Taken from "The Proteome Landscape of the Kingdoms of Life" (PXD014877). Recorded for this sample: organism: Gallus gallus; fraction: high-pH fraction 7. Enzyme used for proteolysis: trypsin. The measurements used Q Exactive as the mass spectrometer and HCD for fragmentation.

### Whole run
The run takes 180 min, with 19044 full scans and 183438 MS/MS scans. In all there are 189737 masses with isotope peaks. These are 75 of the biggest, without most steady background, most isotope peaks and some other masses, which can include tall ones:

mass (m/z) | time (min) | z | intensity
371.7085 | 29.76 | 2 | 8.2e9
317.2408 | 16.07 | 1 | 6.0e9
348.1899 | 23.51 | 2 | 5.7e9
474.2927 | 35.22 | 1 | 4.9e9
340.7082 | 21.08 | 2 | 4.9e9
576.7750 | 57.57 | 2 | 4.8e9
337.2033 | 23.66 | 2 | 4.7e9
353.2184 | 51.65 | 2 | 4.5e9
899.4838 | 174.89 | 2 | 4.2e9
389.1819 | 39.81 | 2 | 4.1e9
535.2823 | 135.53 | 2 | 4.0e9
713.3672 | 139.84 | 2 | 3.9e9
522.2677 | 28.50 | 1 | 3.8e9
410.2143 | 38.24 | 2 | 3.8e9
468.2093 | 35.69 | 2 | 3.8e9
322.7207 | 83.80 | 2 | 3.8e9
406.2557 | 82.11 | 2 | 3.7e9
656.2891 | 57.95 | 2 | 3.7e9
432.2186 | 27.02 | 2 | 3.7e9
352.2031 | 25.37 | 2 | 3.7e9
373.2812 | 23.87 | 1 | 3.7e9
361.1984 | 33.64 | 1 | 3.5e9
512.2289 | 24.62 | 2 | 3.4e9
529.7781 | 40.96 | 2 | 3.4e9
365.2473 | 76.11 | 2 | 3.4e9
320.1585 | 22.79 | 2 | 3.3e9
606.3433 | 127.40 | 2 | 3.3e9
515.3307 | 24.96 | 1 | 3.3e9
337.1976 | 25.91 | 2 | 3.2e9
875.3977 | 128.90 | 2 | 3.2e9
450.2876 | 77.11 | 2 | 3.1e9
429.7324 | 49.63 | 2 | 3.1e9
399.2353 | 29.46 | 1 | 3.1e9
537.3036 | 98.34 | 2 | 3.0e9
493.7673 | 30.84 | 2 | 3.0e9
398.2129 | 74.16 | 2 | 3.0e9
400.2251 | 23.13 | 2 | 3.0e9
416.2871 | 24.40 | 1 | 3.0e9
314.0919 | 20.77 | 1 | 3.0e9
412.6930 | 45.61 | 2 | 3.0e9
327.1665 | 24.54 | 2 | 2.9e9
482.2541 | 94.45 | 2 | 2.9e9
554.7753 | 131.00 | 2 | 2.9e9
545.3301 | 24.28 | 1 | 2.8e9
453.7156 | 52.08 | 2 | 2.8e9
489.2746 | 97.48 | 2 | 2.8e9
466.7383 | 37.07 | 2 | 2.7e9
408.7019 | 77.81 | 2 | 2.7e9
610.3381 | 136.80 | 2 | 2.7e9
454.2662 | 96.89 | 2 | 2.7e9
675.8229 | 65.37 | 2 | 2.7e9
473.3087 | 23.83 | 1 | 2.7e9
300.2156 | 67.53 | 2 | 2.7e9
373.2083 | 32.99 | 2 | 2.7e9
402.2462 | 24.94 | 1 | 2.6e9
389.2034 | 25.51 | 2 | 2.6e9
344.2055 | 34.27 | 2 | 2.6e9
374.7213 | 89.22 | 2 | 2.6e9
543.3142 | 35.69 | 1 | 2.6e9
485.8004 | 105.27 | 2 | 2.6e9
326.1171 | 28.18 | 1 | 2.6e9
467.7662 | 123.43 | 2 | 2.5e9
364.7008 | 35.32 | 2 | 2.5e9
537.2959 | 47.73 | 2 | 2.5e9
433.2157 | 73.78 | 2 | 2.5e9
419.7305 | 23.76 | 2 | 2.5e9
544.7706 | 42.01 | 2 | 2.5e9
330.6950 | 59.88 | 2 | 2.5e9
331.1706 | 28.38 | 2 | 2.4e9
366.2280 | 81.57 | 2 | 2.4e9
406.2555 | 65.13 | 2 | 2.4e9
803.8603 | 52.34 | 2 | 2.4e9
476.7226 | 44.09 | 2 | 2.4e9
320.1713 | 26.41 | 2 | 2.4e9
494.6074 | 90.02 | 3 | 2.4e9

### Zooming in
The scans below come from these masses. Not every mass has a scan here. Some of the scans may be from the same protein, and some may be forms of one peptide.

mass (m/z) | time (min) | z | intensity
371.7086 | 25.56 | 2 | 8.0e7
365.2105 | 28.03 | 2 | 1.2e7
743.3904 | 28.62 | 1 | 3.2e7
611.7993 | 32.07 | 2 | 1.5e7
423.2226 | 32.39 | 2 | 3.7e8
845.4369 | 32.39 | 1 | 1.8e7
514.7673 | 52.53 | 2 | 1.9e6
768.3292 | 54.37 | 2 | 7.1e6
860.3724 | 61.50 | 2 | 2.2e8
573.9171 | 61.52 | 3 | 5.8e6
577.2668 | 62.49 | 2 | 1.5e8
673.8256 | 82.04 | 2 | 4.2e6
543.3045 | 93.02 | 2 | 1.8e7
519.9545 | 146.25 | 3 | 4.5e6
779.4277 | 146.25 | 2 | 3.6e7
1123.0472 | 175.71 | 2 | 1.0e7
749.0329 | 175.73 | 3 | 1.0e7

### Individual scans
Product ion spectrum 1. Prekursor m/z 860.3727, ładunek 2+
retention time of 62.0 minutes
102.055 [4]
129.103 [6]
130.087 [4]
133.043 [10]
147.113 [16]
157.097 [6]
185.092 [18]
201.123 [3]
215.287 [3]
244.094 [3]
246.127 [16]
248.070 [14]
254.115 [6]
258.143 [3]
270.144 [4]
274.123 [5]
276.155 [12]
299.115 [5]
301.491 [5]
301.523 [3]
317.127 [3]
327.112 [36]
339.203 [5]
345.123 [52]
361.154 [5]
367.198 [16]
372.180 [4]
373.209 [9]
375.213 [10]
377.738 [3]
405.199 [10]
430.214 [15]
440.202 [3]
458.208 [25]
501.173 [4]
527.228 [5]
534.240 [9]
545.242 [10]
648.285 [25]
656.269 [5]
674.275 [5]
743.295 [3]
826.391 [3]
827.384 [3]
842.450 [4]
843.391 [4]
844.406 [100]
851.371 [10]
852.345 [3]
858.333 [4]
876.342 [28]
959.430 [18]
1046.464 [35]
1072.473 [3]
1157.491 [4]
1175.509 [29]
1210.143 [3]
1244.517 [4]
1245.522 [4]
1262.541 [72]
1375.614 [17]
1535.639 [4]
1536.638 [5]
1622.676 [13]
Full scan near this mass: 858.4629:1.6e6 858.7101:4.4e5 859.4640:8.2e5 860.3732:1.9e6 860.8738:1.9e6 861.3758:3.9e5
Proposed peptide: PSC(+57.02)LSESDPVNEEEK
ID confidence: 99%
Protein: Lens epithelium-derived growth factor (PSIP1, Q5XXA9)
Fragment ions: y7 = 844.406 | y11 = 1262.541 | b3 = 345.123 | b3-H2O = 327.112 | y9 = 1046.464 | y10 = 1175.509 | b8 = 876.342 | y5 = 648.285 | b4 = 458.208 | y8 = 959.430 | b2 = 185.092 | y12 = 1375.614 | y1 = 147.113 | internal-C(+57.02)L-CO = 246.127 | a4 = 430.214 | internal-SC(+57.02) = 248.070 | y14 = 1622.676 | y2 = 276.155 | C(cam) immonium = 133.043 | precursor-H2O++ = 851.371 | b5 = 545.242 | y3 = 405.199 | y4 = 534.240 | a2 = 157.097 | y1-H2O = 129.103 | b6 = 674.275 | b6-H2O = 656.269 | internal-SC(+57.02)L = 361.154 | y13 isotope = 1536.638 | internal-C(+57.02)L = 274.123 | b5-H2O = 527.228 | y11-NH3 = 1245.522 | y11-H2O = 1244.517 | y10-H2O = 1157.491 | E immonium = 102.055 | y13 = 1535.639 | b8-H2O = 858.333 | y1-NH3 = 130.087 | internal-NE = 244.094 | a3 = 317.127 | b10 = 1072.473 | b4-H2O = 440.202 | b7-H2O = 743.295 | y7-NH3 = 827.384 | y7-H2O = 826.391 | y2-H2O = 258.143 | internal-LS = 201.123

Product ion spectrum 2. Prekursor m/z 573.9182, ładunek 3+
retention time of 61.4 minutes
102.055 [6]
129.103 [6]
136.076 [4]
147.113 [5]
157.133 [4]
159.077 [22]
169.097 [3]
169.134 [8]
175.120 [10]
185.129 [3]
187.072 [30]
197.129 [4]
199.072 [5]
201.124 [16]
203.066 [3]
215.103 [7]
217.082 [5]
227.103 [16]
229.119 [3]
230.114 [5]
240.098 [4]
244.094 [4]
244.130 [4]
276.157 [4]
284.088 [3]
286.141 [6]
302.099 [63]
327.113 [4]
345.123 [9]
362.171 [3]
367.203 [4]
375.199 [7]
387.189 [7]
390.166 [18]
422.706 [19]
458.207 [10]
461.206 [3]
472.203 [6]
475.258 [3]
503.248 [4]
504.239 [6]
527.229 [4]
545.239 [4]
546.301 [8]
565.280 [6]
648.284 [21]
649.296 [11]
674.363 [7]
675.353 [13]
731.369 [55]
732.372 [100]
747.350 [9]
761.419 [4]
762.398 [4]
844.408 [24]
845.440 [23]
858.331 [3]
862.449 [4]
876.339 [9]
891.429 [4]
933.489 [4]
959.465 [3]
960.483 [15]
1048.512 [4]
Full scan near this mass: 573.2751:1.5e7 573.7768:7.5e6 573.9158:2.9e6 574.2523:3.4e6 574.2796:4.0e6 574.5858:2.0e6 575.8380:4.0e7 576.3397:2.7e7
Same neutral mass as scan 1, in a different charge state. The peaks in common include that scan's b3, b4, b5, b8, y1, y2, y5 and y7.
Proposed peptide: PSC(+57.02)LSESDPVNEEEK
ID confidence: 99%
Protein: Lens epithelium-derived growth factor (PSIP1, Q5XXA9)
Fragment ions: y7 = 844.408 | y5 = 648.284 | y7++ = 422.706 | b4 = 458.207 | b8 = 876.339 | y6 = 747.350 | b3 = 345.123 | y3-H2O = 387.189 | E immonium = 102.055 | y1-H2O = 129.103 | y1 = 147.113 | b5 = 545.239 | y2 = 276.157 | b3-H2O = 327.113 | b5-H2O = 527.229 | b8-H2O = 858.331

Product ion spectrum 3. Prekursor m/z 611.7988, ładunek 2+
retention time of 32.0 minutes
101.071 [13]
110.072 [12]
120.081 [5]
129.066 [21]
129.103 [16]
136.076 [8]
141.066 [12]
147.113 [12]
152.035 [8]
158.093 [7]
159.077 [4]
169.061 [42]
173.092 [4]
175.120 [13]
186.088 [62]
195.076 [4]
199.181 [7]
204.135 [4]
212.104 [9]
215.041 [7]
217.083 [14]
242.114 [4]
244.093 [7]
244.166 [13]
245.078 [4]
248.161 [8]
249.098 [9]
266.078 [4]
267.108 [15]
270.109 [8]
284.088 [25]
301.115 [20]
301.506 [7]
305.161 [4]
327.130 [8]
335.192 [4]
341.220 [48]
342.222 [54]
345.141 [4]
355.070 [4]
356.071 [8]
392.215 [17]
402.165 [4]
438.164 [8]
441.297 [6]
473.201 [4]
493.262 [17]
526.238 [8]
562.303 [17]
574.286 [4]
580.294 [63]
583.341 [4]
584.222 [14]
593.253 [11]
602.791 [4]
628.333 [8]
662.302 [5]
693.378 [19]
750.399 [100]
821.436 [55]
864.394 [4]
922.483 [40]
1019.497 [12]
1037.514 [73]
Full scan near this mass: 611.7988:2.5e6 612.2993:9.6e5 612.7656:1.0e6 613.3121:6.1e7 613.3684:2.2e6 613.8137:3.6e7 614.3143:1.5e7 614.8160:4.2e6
Proposed peptide: GQDTAGISTGSTK
ID confidence: 99%
Protein: Fibronectin type-III domain-containing protein 3a (FNDC3A, Q5ZJP5)
Fragment ions: y8 = 750.399 | y11 = 1037.514 | y6 = 580.294 | b2 = 186.088 | y9 = 821.436 | b2-NH3 = 169.061 | y10 = 922.483 | b3-NH3 = 284.088 | internal-AG = 129.066 | b3 = 301.115 | y7 = 693.378 | y4 = 392.215 | y5 = 493.262 | y1-H2O = 129.103 | internal-DT = 217.083 | Q immonium = 101.071 | internal-TG-H2O = 141.066 | y11-H2O = 1019.497 | y1 = 147.113 | internal-QDT-H2O = 327.130 | y2 = 248.161 | internal-QD = 244.093 | a2 = 158.093 | y12-H2O++ = 574.286 | y3 = 335.192 | b4 = 402.165 | internal-QDT = 345.141 | internal-TG = 159.077 | internal-TA = 173.092 | b5 = 473.201 | precursor-H2O++ = 602.791

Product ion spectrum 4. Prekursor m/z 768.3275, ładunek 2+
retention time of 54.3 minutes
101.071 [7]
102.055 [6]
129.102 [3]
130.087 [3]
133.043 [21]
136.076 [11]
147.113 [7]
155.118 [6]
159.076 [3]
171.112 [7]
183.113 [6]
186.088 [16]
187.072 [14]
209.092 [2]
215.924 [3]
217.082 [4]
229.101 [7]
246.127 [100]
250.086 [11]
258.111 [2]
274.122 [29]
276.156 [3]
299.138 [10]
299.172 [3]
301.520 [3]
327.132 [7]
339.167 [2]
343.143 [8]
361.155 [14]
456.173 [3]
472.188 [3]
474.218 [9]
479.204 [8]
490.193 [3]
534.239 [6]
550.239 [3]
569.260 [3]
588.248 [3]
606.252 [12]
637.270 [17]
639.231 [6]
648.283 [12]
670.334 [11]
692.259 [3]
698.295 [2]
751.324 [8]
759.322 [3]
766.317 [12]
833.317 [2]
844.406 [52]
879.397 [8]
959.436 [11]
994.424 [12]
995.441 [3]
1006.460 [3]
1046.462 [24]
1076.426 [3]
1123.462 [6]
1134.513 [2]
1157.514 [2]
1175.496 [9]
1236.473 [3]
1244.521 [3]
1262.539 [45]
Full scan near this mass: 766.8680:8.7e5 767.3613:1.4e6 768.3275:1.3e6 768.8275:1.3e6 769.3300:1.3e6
Against scan 1, this peptide measures about 184.09 Da lighter. Shared peaks include scan 1's y2, y4, y5, y7, y8, y9, y10 and y11. Moved by the same mass: that scan's b4 to 274.122 (b2 here), b5 to 361.155 (b3 here), b6 to 490.193 (b4 here), b8 to 692.259 (b6 here).
Proposed peptide: C(+57.02)LSESDPVNEEEK
ID confidence: 99%
Protein: Lens epithelium-derived growth factor (PSIP1, Q5XXA9)
Fragment ions: a2 = 246.127 | y7 = 844.406 | y11 = 1262.539 | b2 = 274.122 | y9 = 1046.462 | a1 = 133.043 | b3 = 361.155 | y5 = 648.283 | y8 = 959.436 | y10 = 1175.496 | b3-H2O = 343.143 | y1 = 147.113 | E immonium = 102.055 | y4 = 534.239 | internal-SE = 217.082 | b4-H2O = 472.188 | b6 = 692.259 | internal-PVNEE = 569.260 | y11-H2O = 1244.521 | y1-NH3 = 130.087 | precursor-H2O++ = 759.322 | y2 = 276.156 | b4 = 490.193 | y1-H2O = 129.102 | internal-PVNEEE = 698.295

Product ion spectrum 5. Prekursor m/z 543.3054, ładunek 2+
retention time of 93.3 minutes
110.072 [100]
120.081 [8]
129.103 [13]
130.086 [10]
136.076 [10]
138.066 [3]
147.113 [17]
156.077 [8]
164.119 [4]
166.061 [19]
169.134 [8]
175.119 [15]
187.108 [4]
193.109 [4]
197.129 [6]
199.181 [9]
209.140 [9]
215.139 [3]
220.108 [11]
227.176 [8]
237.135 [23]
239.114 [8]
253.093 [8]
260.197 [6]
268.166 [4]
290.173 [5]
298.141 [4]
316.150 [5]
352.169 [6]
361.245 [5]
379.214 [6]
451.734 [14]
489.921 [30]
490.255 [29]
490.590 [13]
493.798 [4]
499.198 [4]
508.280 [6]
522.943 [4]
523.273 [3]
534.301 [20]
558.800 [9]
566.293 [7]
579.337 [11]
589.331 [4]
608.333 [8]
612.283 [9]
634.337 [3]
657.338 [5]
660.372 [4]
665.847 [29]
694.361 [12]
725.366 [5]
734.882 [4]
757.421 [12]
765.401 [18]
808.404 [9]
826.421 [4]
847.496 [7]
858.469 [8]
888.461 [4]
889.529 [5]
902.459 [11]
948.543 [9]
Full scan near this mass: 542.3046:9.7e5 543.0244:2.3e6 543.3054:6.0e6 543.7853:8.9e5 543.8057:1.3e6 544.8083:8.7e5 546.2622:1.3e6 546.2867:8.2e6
Proposed peptide: HTEMILTLK
ID confidence: 99%
Protein: Lens epithelium-derived growth factor (PSIP1, Q5XXA9)
Fragment ions: H immonium = 110.072 | precursor-H2O++ = 534.301 | y1 = 147.113 | y1-H2O = 129.103 | y1-NH3 = 130.086 | b5 = 612.283 | y8 = 948.543 | b7-H2O = 808.404 | b2 = 239.114 | y7 = 847.496 | y2 = 260.197 | b6 = 725.366 | y3 = 361.245 | b7 = 826.421 | b4 = 499.198

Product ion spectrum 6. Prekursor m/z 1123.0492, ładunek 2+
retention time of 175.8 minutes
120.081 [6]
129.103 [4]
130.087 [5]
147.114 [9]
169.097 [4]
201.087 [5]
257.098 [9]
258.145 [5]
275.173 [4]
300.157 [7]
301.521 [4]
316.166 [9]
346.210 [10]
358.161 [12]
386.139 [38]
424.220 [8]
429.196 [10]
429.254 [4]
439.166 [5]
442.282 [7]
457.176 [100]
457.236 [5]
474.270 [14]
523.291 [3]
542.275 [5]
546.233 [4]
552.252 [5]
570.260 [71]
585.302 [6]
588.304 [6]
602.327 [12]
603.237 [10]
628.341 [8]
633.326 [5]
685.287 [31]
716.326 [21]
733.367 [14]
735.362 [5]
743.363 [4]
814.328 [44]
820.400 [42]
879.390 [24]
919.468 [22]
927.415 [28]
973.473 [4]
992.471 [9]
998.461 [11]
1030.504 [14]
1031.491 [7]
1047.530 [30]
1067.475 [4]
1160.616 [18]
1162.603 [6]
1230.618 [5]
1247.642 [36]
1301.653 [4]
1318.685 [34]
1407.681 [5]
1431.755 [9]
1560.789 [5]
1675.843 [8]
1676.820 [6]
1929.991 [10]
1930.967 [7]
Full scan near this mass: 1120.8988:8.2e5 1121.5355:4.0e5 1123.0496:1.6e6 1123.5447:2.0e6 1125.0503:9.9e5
Proposed peptide: C(+39.99)IEALDELASLQVSMQQAQK
ID confidence: 75%
Could also be: other (confidence 25%)
Protein: Lens epithelium-derived growth factor (PSIP1, Q5XXA9), if the peptide is right
Fragment ions: b4 = 457.176 | b5 = 570.260 | b7 = 814.328 | y7 = 820.400 | b3 = 386.139 | y11 = 1247.642 | y12 = 1318.685 | b6 = 685.287 | y9 = 1047.530 | b8 = 927.415 | y8 = 919.468 | y10 = 1160.616 | y6 = 733.367 | y9-NH3 = 1030.504 | y4 = 474.270 | internal-LDE = 358.161 | y5 = 602.327 | b9 = 998.461 | y3 = 346.210 | internal-EALD = 429.196 | y1 = 147.114 | y13 = 1431.755 | b2 = 257.098 | y15 = 1675.843 | internal-ALD = 300.157 | y5-NH3 = 585.302 | y11-NH3 = 1230.618 | y1-NH3 = 130.087 | internal-EA = 201.087 | y14 = 1560.789 | b5-H2O = 552.252 | y2-NH3 = 258.145 | y4-NH3 = 457.236 | b13-H2O = 1407.681 | b4-H2O = 439.166 | y2 = 275.173 | y1-H2O = 129.103 | b10-H2O = 1067.475 | y12-NH3 = 1301.653

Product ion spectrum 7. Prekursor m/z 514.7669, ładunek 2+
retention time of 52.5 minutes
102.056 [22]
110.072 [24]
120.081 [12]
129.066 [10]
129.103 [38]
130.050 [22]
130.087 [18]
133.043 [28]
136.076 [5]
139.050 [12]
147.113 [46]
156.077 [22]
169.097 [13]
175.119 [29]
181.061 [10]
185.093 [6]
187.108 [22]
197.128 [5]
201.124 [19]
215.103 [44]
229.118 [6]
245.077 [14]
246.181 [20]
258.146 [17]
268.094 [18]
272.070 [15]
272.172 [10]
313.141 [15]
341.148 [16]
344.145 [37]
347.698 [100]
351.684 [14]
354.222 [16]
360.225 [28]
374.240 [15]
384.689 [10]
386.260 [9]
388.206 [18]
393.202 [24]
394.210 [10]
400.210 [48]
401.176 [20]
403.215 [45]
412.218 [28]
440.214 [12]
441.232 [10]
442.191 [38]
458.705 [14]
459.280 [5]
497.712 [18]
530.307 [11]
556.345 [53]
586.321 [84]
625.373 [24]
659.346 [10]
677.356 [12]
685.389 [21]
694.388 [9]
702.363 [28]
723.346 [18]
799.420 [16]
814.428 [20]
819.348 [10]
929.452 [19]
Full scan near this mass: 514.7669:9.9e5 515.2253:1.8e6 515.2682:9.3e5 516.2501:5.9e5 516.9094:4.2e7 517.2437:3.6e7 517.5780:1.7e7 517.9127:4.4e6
Proposed peptide: VDEVPDGAVK
ID confidence: 99%
Protein: Lens epithelium-derived growth factor (PSIP1, Q5XXA9)
Fragment ions: y6 = 586.321 | y1 = 147.113 | b2 = 215.103 | y1-H2O = 129.103 | b3 = 344.145 | a2 = 187.108 | E immonium = 102.056 | y7 = 685.389 | y2 = 246.181 | y8 = 814.428 | y9 = 929.452 | y1-NH3 = 130.087 | internal-PDGA = 341.148 | y4 = 374.240 | internal-PDGAV = 440.214

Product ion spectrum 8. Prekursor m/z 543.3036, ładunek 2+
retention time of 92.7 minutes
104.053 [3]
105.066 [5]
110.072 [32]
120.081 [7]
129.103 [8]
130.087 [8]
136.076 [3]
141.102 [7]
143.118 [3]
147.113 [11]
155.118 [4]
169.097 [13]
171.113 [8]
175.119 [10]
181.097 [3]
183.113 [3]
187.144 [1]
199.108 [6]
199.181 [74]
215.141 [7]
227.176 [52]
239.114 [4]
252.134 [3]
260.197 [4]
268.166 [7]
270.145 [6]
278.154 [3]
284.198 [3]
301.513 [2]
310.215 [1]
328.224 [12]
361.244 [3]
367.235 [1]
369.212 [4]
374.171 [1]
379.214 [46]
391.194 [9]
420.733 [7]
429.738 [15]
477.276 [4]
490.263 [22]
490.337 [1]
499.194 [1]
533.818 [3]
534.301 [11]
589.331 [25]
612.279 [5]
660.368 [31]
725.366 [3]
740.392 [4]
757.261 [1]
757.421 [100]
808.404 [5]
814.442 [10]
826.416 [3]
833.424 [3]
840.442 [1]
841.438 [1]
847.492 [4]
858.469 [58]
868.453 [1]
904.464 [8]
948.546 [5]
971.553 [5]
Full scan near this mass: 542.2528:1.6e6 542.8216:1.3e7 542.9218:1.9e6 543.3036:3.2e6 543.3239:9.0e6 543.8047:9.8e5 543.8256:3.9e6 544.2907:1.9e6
Same precursor as scan 5. Recurring here: scan 5's b5, b6, b7, y1, y2, y3, y7 and y8.
Proposed peptide: HTEMILTLK
ID confidence: 90%
Protein: Lens epithelium-derived growth factor (PSIP1, Q5XXA9)
Fragment ions: H immonium = 110.072 | precursor-H2O++ = 534.301 | y1 = 147.113 | y1-H2O = 129.103 | y1-NH3 = 130.087 | y8 = 948.546 | b5 = 612.279 | b7-H2O = 808.404 | b2 = 239.114 | y7 = 847.492 | y2 = 260.197 | M immonium = 104.053 | y3 = 361.244 | b7 = 826.416 | b6 = 725.366 | b4 = 499.194

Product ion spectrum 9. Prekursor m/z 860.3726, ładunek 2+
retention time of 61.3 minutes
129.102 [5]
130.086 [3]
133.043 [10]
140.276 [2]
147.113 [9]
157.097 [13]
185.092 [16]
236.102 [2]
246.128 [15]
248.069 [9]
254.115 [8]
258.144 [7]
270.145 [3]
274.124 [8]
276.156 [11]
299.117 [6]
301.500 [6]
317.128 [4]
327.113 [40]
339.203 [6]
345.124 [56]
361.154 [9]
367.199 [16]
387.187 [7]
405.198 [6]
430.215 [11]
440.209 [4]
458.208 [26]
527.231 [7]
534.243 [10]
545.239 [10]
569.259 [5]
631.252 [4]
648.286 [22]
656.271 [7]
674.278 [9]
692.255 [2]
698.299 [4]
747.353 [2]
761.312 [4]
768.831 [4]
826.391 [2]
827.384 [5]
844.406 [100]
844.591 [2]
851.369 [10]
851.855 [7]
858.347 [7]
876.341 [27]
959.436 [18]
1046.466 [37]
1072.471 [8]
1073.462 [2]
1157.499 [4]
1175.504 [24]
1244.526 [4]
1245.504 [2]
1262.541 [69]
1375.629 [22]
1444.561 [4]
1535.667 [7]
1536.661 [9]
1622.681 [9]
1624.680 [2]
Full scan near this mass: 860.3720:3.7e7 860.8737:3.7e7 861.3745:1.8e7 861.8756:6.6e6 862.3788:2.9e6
Same precursor as scan 1. Recurring here: that scan's y7, y8, y9, y10, y11, y12, y13 and y14.
Proposed peptide: PSC(+57.02)LSESDPVNEEEK
ID confidence: 99%
Protein: Lens epithelium-derived growth factor (PSIP1, Q5XXA9)
Fragment ions: y7 = 844.406 | y11 = 1262.541 | b3 = 345.124 | b3-H2O = 327.113 | y9 = 1046.466 | b8 = 876.341 | b4 = 458.208 | y10 = 1175.504 | y5 = 648.286 | y12 = 1375.629 | y8 = 959.436 | b2 = 185.092 | internal-C(+57.02)L-CO = 246.128 | a2 = 157.097 | a4 = 430.215 | y2 = 276.156 | C(cam) immonium = 133.043 | b5 = 545.239 | precursor-H2O++ = 851.369 | y4 = 534.243 | y14 = 1622.681 | y1 = 147.113 | y13 isotope = 1536.661 | internal-SC(+57.02)L = 361.154 | internal-SC(+57.02) = 248.069 | b6 = 674.278 | internal-C(+57.02)L = 274.124 | b10 = 1072.471 | precursor-NH3++ = 851.855 | y13 = 1535.667 | y2-H2O = 258.144 | b5-H2O = 527.231 | y3-H2O = 387.187 | b6-H2O = 656.271 | y3 = 405.198 | internal-PVNEE = 569.259 | y1-H2O = 129.102 | y7-NH3 = 827.384 | y10-H2O = 1157.499 | y11-H2O = 1244.526 | a3 = 317.128 | y5-NH3 = 631.252 | b7 = 761.312 | internal-PVNEEE = 698.299 | y1-NH3 = 130.086 | y7-H2O = 826.391 | y11-NH3 = 1245.504 | y6 = 747.353

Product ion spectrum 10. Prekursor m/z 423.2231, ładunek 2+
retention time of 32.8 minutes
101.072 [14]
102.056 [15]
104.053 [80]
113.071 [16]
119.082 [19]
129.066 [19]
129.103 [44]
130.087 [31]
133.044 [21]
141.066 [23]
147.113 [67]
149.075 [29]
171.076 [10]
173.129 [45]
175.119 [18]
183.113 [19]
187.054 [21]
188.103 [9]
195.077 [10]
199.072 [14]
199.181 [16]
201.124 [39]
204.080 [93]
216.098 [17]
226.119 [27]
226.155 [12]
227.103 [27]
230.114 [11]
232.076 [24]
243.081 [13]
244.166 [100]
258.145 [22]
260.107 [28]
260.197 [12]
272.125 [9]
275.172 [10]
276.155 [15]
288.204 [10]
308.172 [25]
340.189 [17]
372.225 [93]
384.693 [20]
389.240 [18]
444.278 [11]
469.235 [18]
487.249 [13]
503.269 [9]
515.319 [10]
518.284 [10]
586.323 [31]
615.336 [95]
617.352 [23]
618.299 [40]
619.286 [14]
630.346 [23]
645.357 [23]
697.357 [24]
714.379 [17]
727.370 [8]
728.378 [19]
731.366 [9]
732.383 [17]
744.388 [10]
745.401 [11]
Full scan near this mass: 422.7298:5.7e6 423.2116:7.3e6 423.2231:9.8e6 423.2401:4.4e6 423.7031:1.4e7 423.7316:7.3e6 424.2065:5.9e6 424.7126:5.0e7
Proposed peptide: TNDASIPK
ID confidence: 99%
Protein: Lens epithelium-derived growth factor (PSIP1, Q5XXA9)
Fragment ions: y2 = 244.166 | y1 = 147.113 | y1-H2O = 129.103 | y1-NH3 = 130.087 | y6 = 630.346 | b2 = 216.098 | b2-NH3 = 199.072 | y2-H2O = 226.155 | y4 = 444.278 | y7 = 744.388 | y5 = 515.319 | a2 = 188.103 | y7-NH3 = 727.370
Another precursor seems to contribute: MQVDPQK [z=2] - b2 = 260.107 | y2 = 275.172 | y3 = 372.225 | y4 = 487.249 | y5 = 586.323 | y6 = 714.379

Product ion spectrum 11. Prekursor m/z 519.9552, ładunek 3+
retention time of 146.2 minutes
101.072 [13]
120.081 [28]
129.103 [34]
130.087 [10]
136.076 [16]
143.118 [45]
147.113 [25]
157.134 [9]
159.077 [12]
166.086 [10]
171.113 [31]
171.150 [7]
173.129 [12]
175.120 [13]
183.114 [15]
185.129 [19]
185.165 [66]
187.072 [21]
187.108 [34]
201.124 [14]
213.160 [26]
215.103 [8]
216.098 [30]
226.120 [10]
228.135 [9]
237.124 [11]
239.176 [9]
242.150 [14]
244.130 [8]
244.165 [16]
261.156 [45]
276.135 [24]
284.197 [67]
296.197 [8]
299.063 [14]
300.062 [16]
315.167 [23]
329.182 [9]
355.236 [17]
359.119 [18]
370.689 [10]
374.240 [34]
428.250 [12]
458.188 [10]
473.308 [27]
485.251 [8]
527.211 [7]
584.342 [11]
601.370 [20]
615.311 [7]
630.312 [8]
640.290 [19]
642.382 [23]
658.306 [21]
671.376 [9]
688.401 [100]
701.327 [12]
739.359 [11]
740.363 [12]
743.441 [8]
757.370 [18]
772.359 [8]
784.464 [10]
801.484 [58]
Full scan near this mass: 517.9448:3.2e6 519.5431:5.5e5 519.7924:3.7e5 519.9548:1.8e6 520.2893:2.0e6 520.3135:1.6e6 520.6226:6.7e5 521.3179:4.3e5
Proposed peptide: LVGEGDSVLSQVLNK
ID confidence: 99%
Protein: Lens epithelium-derived growth factor (PSIP1, Q5XXA9)
Fragment ions: y6 = 688.401 | a2 = 185.165 | y7 = 801.484 | y2 = 261.156 | y1-H2O = 129.103 | y3 = 374.240 | internal-SV = 187.108 | internal-SQ = 216.098 | y4 = 473.308 | b2 = 213.160 | y1 = 147.113 | internal-SQV = 315.167 | b7 = 658.306 | internal-GE = 187.072 | y5 = 601.370 | b7-H2O = 640.290 | b8 = 757.370 | internal-GEGD = 359.119 | internal-LS-H2O = 183.114 | internal-LS = 201.124 | Q immonium = 101.072 | internal-VLSQ = 428.250 | internal-LS-CO = 173.129 | internal-GE-CO = 159.077 | b8-H2O = 739.359 | y5-NH3 = 584.342 | y1-NH3 = 130.087 | y7-NH3 = 784.464 | internal-QV = 228.135 | internal-LSQ = 329.182 | y6-NH3 = 671.376 | a7 = 630.312 | y2-NH3 = 244.130

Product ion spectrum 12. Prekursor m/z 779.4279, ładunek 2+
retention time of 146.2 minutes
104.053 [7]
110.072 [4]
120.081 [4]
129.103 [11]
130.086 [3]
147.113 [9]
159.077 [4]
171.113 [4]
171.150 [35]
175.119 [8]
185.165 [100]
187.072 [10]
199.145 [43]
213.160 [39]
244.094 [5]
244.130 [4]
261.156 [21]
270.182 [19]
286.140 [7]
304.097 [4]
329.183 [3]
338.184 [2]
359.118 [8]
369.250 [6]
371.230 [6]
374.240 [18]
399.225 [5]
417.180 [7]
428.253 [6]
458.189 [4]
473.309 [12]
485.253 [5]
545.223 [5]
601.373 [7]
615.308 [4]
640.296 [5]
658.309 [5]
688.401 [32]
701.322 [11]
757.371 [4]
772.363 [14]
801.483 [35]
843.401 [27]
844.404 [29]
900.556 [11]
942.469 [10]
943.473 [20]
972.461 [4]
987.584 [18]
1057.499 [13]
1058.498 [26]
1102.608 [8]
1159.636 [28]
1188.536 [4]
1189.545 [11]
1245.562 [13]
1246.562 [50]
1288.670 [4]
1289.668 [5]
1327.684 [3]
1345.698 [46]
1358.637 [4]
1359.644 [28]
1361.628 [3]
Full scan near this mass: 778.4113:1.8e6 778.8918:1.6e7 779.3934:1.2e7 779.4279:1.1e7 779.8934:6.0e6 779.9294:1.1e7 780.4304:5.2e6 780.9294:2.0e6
The same neutral mass as scan 11, in a different charge state and at about the same time. The peaks in common include that scan's b8, y1, y2, y3, y4, y5, y6 and y7.
Proposed peptide: LVGEGDSVLSQVLNK
ID confidence: 99%
Protein: Lens epithelium-derived growth factor (PSIP1, Q5XXA9)
Fragment ions: a2 = 185.165 | y13 = 1345.698 | b2 = 213.160 | y7 = 801.483 | y6 = 688.401 | y11 = 1159.636 | y2 = 261.156 | b3 = 270.182 | y9 = 987.584 | y3 = 374.240 | y4 = 473.309 | y1-H2O = 129.103 | y8 = 900.556 | internal-GE = 187.072 | y1 = 147.113 | internal-GEGD = 359.118 | y10 = 1102.608 | y5 = 601.373 | internal-VGE = 286.140 | internal-VLSQ = 428.253 | a4 = 371.230 | b7-H2O = 640.296 | b7 = 658.309 | y12 isotope = 1289.668 | b4 = 399.225 | internal-GEG = 244.094 | internal-GE-CO = 159.077 | y12 = 1288.670 | b8 = 757.371 | y2-NH3 = 244.130 | y13-H2O = 1327.684 | internal-LSQ = 329.183 | y1-NH3 = 130.086

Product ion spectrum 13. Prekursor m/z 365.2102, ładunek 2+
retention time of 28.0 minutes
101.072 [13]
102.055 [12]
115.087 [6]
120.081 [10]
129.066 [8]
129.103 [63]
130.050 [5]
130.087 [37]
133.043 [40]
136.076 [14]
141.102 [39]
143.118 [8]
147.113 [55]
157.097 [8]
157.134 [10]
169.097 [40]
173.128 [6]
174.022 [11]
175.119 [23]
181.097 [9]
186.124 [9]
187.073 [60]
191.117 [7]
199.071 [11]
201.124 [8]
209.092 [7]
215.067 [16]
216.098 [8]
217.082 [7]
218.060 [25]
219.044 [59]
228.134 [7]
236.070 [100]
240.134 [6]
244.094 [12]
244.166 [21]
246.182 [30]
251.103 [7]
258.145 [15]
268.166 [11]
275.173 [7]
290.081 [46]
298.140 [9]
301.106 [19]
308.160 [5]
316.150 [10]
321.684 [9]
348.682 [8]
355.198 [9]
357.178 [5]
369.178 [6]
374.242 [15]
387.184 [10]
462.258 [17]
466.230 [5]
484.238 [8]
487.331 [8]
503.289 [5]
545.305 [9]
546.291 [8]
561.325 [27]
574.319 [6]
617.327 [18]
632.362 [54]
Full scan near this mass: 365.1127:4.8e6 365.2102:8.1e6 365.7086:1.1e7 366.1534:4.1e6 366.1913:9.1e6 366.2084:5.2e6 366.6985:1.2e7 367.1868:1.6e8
Proposed peptide: PAVSEVK
ID confidence: 99%
Protein: Lens epithelium-derived growth factor (PSIP1, Q5XXA9)
Fragment ions: y1-H2O = 129.103 | y1 = 147.113 | y6 = 632.362 | b2 = 169.097 | a2 = 141.102 | y1-NH3 = 130.087 | y2 = 246.182 | y5 = 561.325 | y4 = 462.258 | internal-AVS = 258.145 | E immonium = 102.055 | b3 = 268.166 | internal-VSE = 316.150 | b4 = 355.198 | internal-VSE-H2O = 298.140 | b5 = 484.238 | internal-AVS-H2O = 240.134 | b5-H2O = 466.230

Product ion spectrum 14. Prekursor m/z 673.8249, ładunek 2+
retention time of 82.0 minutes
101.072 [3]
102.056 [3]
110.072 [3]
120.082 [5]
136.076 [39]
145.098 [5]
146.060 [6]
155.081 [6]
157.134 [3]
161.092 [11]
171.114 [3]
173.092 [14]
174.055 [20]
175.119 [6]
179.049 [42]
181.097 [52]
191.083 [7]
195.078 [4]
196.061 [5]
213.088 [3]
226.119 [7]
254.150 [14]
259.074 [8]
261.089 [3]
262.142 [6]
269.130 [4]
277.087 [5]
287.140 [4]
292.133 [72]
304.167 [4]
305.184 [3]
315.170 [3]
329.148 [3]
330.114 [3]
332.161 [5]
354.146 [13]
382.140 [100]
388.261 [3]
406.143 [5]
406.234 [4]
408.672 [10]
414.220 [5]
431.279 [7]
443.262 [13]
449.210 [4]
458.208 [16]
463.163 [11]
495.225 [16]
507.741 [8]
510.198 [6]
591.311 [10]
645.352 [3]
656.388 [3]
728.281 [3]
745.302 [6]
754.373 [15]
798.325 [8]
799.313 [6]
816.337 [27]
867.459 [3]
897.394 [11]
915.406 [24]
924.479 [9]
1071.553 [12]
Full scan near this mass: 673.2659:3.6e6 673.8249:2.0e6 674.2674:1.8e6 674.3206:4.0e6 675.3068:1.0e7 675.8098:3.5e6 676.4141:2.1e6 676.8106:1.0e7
Proposed peptide: QAESEEAAVVATAA
ID confidence: 90%
Protein: Lens epithelium-derived growth factor (PSIP1, Q5XXA9)
Fragment ions: b8 = 816.337 | b9 = 915.406 | b9-H2O = 897.394 | y2 = 161.092 | b8-H2O = 798.325 | b8-NH3 = 799.313 | b7 = 745.302 | y3 = 262.142 | a1 = 101.072 | E immonium = 102.056 | b3 = 329.148 | b7-NH3 = 728.281 | y4-H2O = 315.170

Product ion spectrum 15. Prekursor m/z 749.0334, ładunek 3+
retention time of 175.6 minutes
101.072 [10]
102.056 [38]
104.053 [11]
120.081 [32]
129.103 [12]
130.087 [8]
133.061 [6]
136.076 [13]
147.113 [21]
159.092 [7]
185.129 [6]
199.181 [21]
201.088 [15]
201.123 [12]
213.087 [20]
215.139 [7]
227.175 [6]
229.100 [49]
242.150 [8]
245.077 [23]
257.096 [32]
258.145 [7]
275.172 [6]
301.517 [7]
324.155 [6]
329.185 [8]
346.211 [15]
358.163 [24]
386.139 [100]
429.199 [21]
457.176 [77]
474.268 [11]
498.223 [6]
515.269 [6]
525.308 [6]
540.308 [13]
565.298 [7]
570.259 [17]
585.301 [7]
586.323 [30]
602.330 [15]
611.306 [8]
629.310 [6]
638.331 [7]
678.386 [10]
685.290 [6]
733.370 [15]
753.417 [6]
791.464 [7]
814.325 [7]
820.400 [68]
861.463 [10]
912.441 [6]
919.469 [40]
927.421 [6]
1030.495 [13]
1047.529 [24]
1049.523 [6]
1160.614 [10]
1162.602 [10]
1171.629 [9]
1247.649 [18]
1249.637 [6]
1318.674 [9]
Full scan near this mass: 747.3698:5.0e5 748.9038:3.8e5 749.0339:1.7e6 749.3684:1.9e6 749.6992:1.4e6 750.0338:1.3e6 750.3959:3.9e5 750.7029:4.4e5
Proposed peptide: C(+39.99)IEALDELASLQVSMQQAQK
ID confidence: 75%
Could also be: other (confidence 25%)
Protein: Lens epithelium-derived growth factor (PSIP1, Q5XXA9), if the peptide is right
Fragment ions: b3 = 386.139 | b4 = 457.176 | y7 = 820.400 | a2 = 229.100 | y8 = 919.469 | E immonium = 102.056 | b2 = 257.096 | internal-LDE = 358.163 | y9 = 1047.529 | internal-DE = 245.077 | y1 = 147.113 | internal-EALD = 429.199 | y11 = 1247.649 | b5 = 570.259 | internal-EA = 201.088 | y5 = 602.330 | y3 = 346.211 | y6 = 733.370 | y9-NH3 = 1030.495 | y1-H2O = 129.103 | internal-SL = 201.123 | M immonium = 104.053 | y4 = 474.268 | Q immonium = 101.072 | y10 = 1160.614 | y12 = 1318.674 | y1-NH3 = 130.087 | y3-NH3 = 329.185 | internal-LQ = 242.150 | y2-NH3 = 258.145 | y5-NH3 = 585.301 | b7 = 814.325 | b6 = 685.290 | internal-AL = 185.129 | b8 = 927.421 | y2 = 275.172

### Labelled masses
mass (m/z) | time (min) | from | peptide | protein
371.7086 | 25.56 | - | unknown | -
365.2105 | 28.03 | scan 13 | PAVSEVK | PSIP1
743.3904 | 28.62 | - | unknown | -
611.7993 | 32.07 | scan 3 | GQDTAGISTGSTK | FNDC3A
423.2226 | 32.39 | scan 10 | TNDASIPK | PSIP1
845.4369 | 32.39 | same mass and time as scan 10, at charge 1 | TNDASIPK | PSIP1
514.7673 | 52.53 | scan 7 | VDEVPDGAVK | PSIP1
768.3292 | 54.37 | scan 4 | C(+57.02)LSESDPVNEEEK | PSIP1
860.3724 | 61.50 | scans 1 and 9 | PSC(+57.02)LSESDPVNEEEK | PSIP1
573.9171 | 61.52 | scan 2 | PSC(+57.02)LSESDPVNEEEK | PSIP1
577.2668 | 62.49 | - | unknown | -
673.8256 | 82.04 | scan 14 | QAESEEAAVVATAA | PSIP1
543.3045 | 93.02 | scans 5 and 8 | HTEMILTLK | PSIP1
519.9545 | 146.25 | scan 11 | LVGEGDSVLSQVLNK | PSIP1
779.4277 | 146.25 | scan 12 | LVGEGDSVLSQVLNK | PSIP1
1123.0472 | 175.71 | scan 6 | C(+39.99)IEALDELASLQVSMQQAQK (uncertain) | PSIP1, if the peptide is right
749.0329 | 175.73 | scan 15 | C(+39.99)IEALDELASLQVSMQQAQK (uncertain) | PSIP1, if the peptide is right

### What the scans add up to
- Scans 1, 2, 4, 5, 7, 8, 9, 10, 11, 12, 13 and 14: 8 peptides of Lens epithelium-derived growth factor (PSIP1, Q5XXA9). These scans cover residues 25-34, 176-183, 196-209, 231-237, 250-264, 440-448 and 475-489 of its 579 residues. Scans 6 and 15 may belong here too.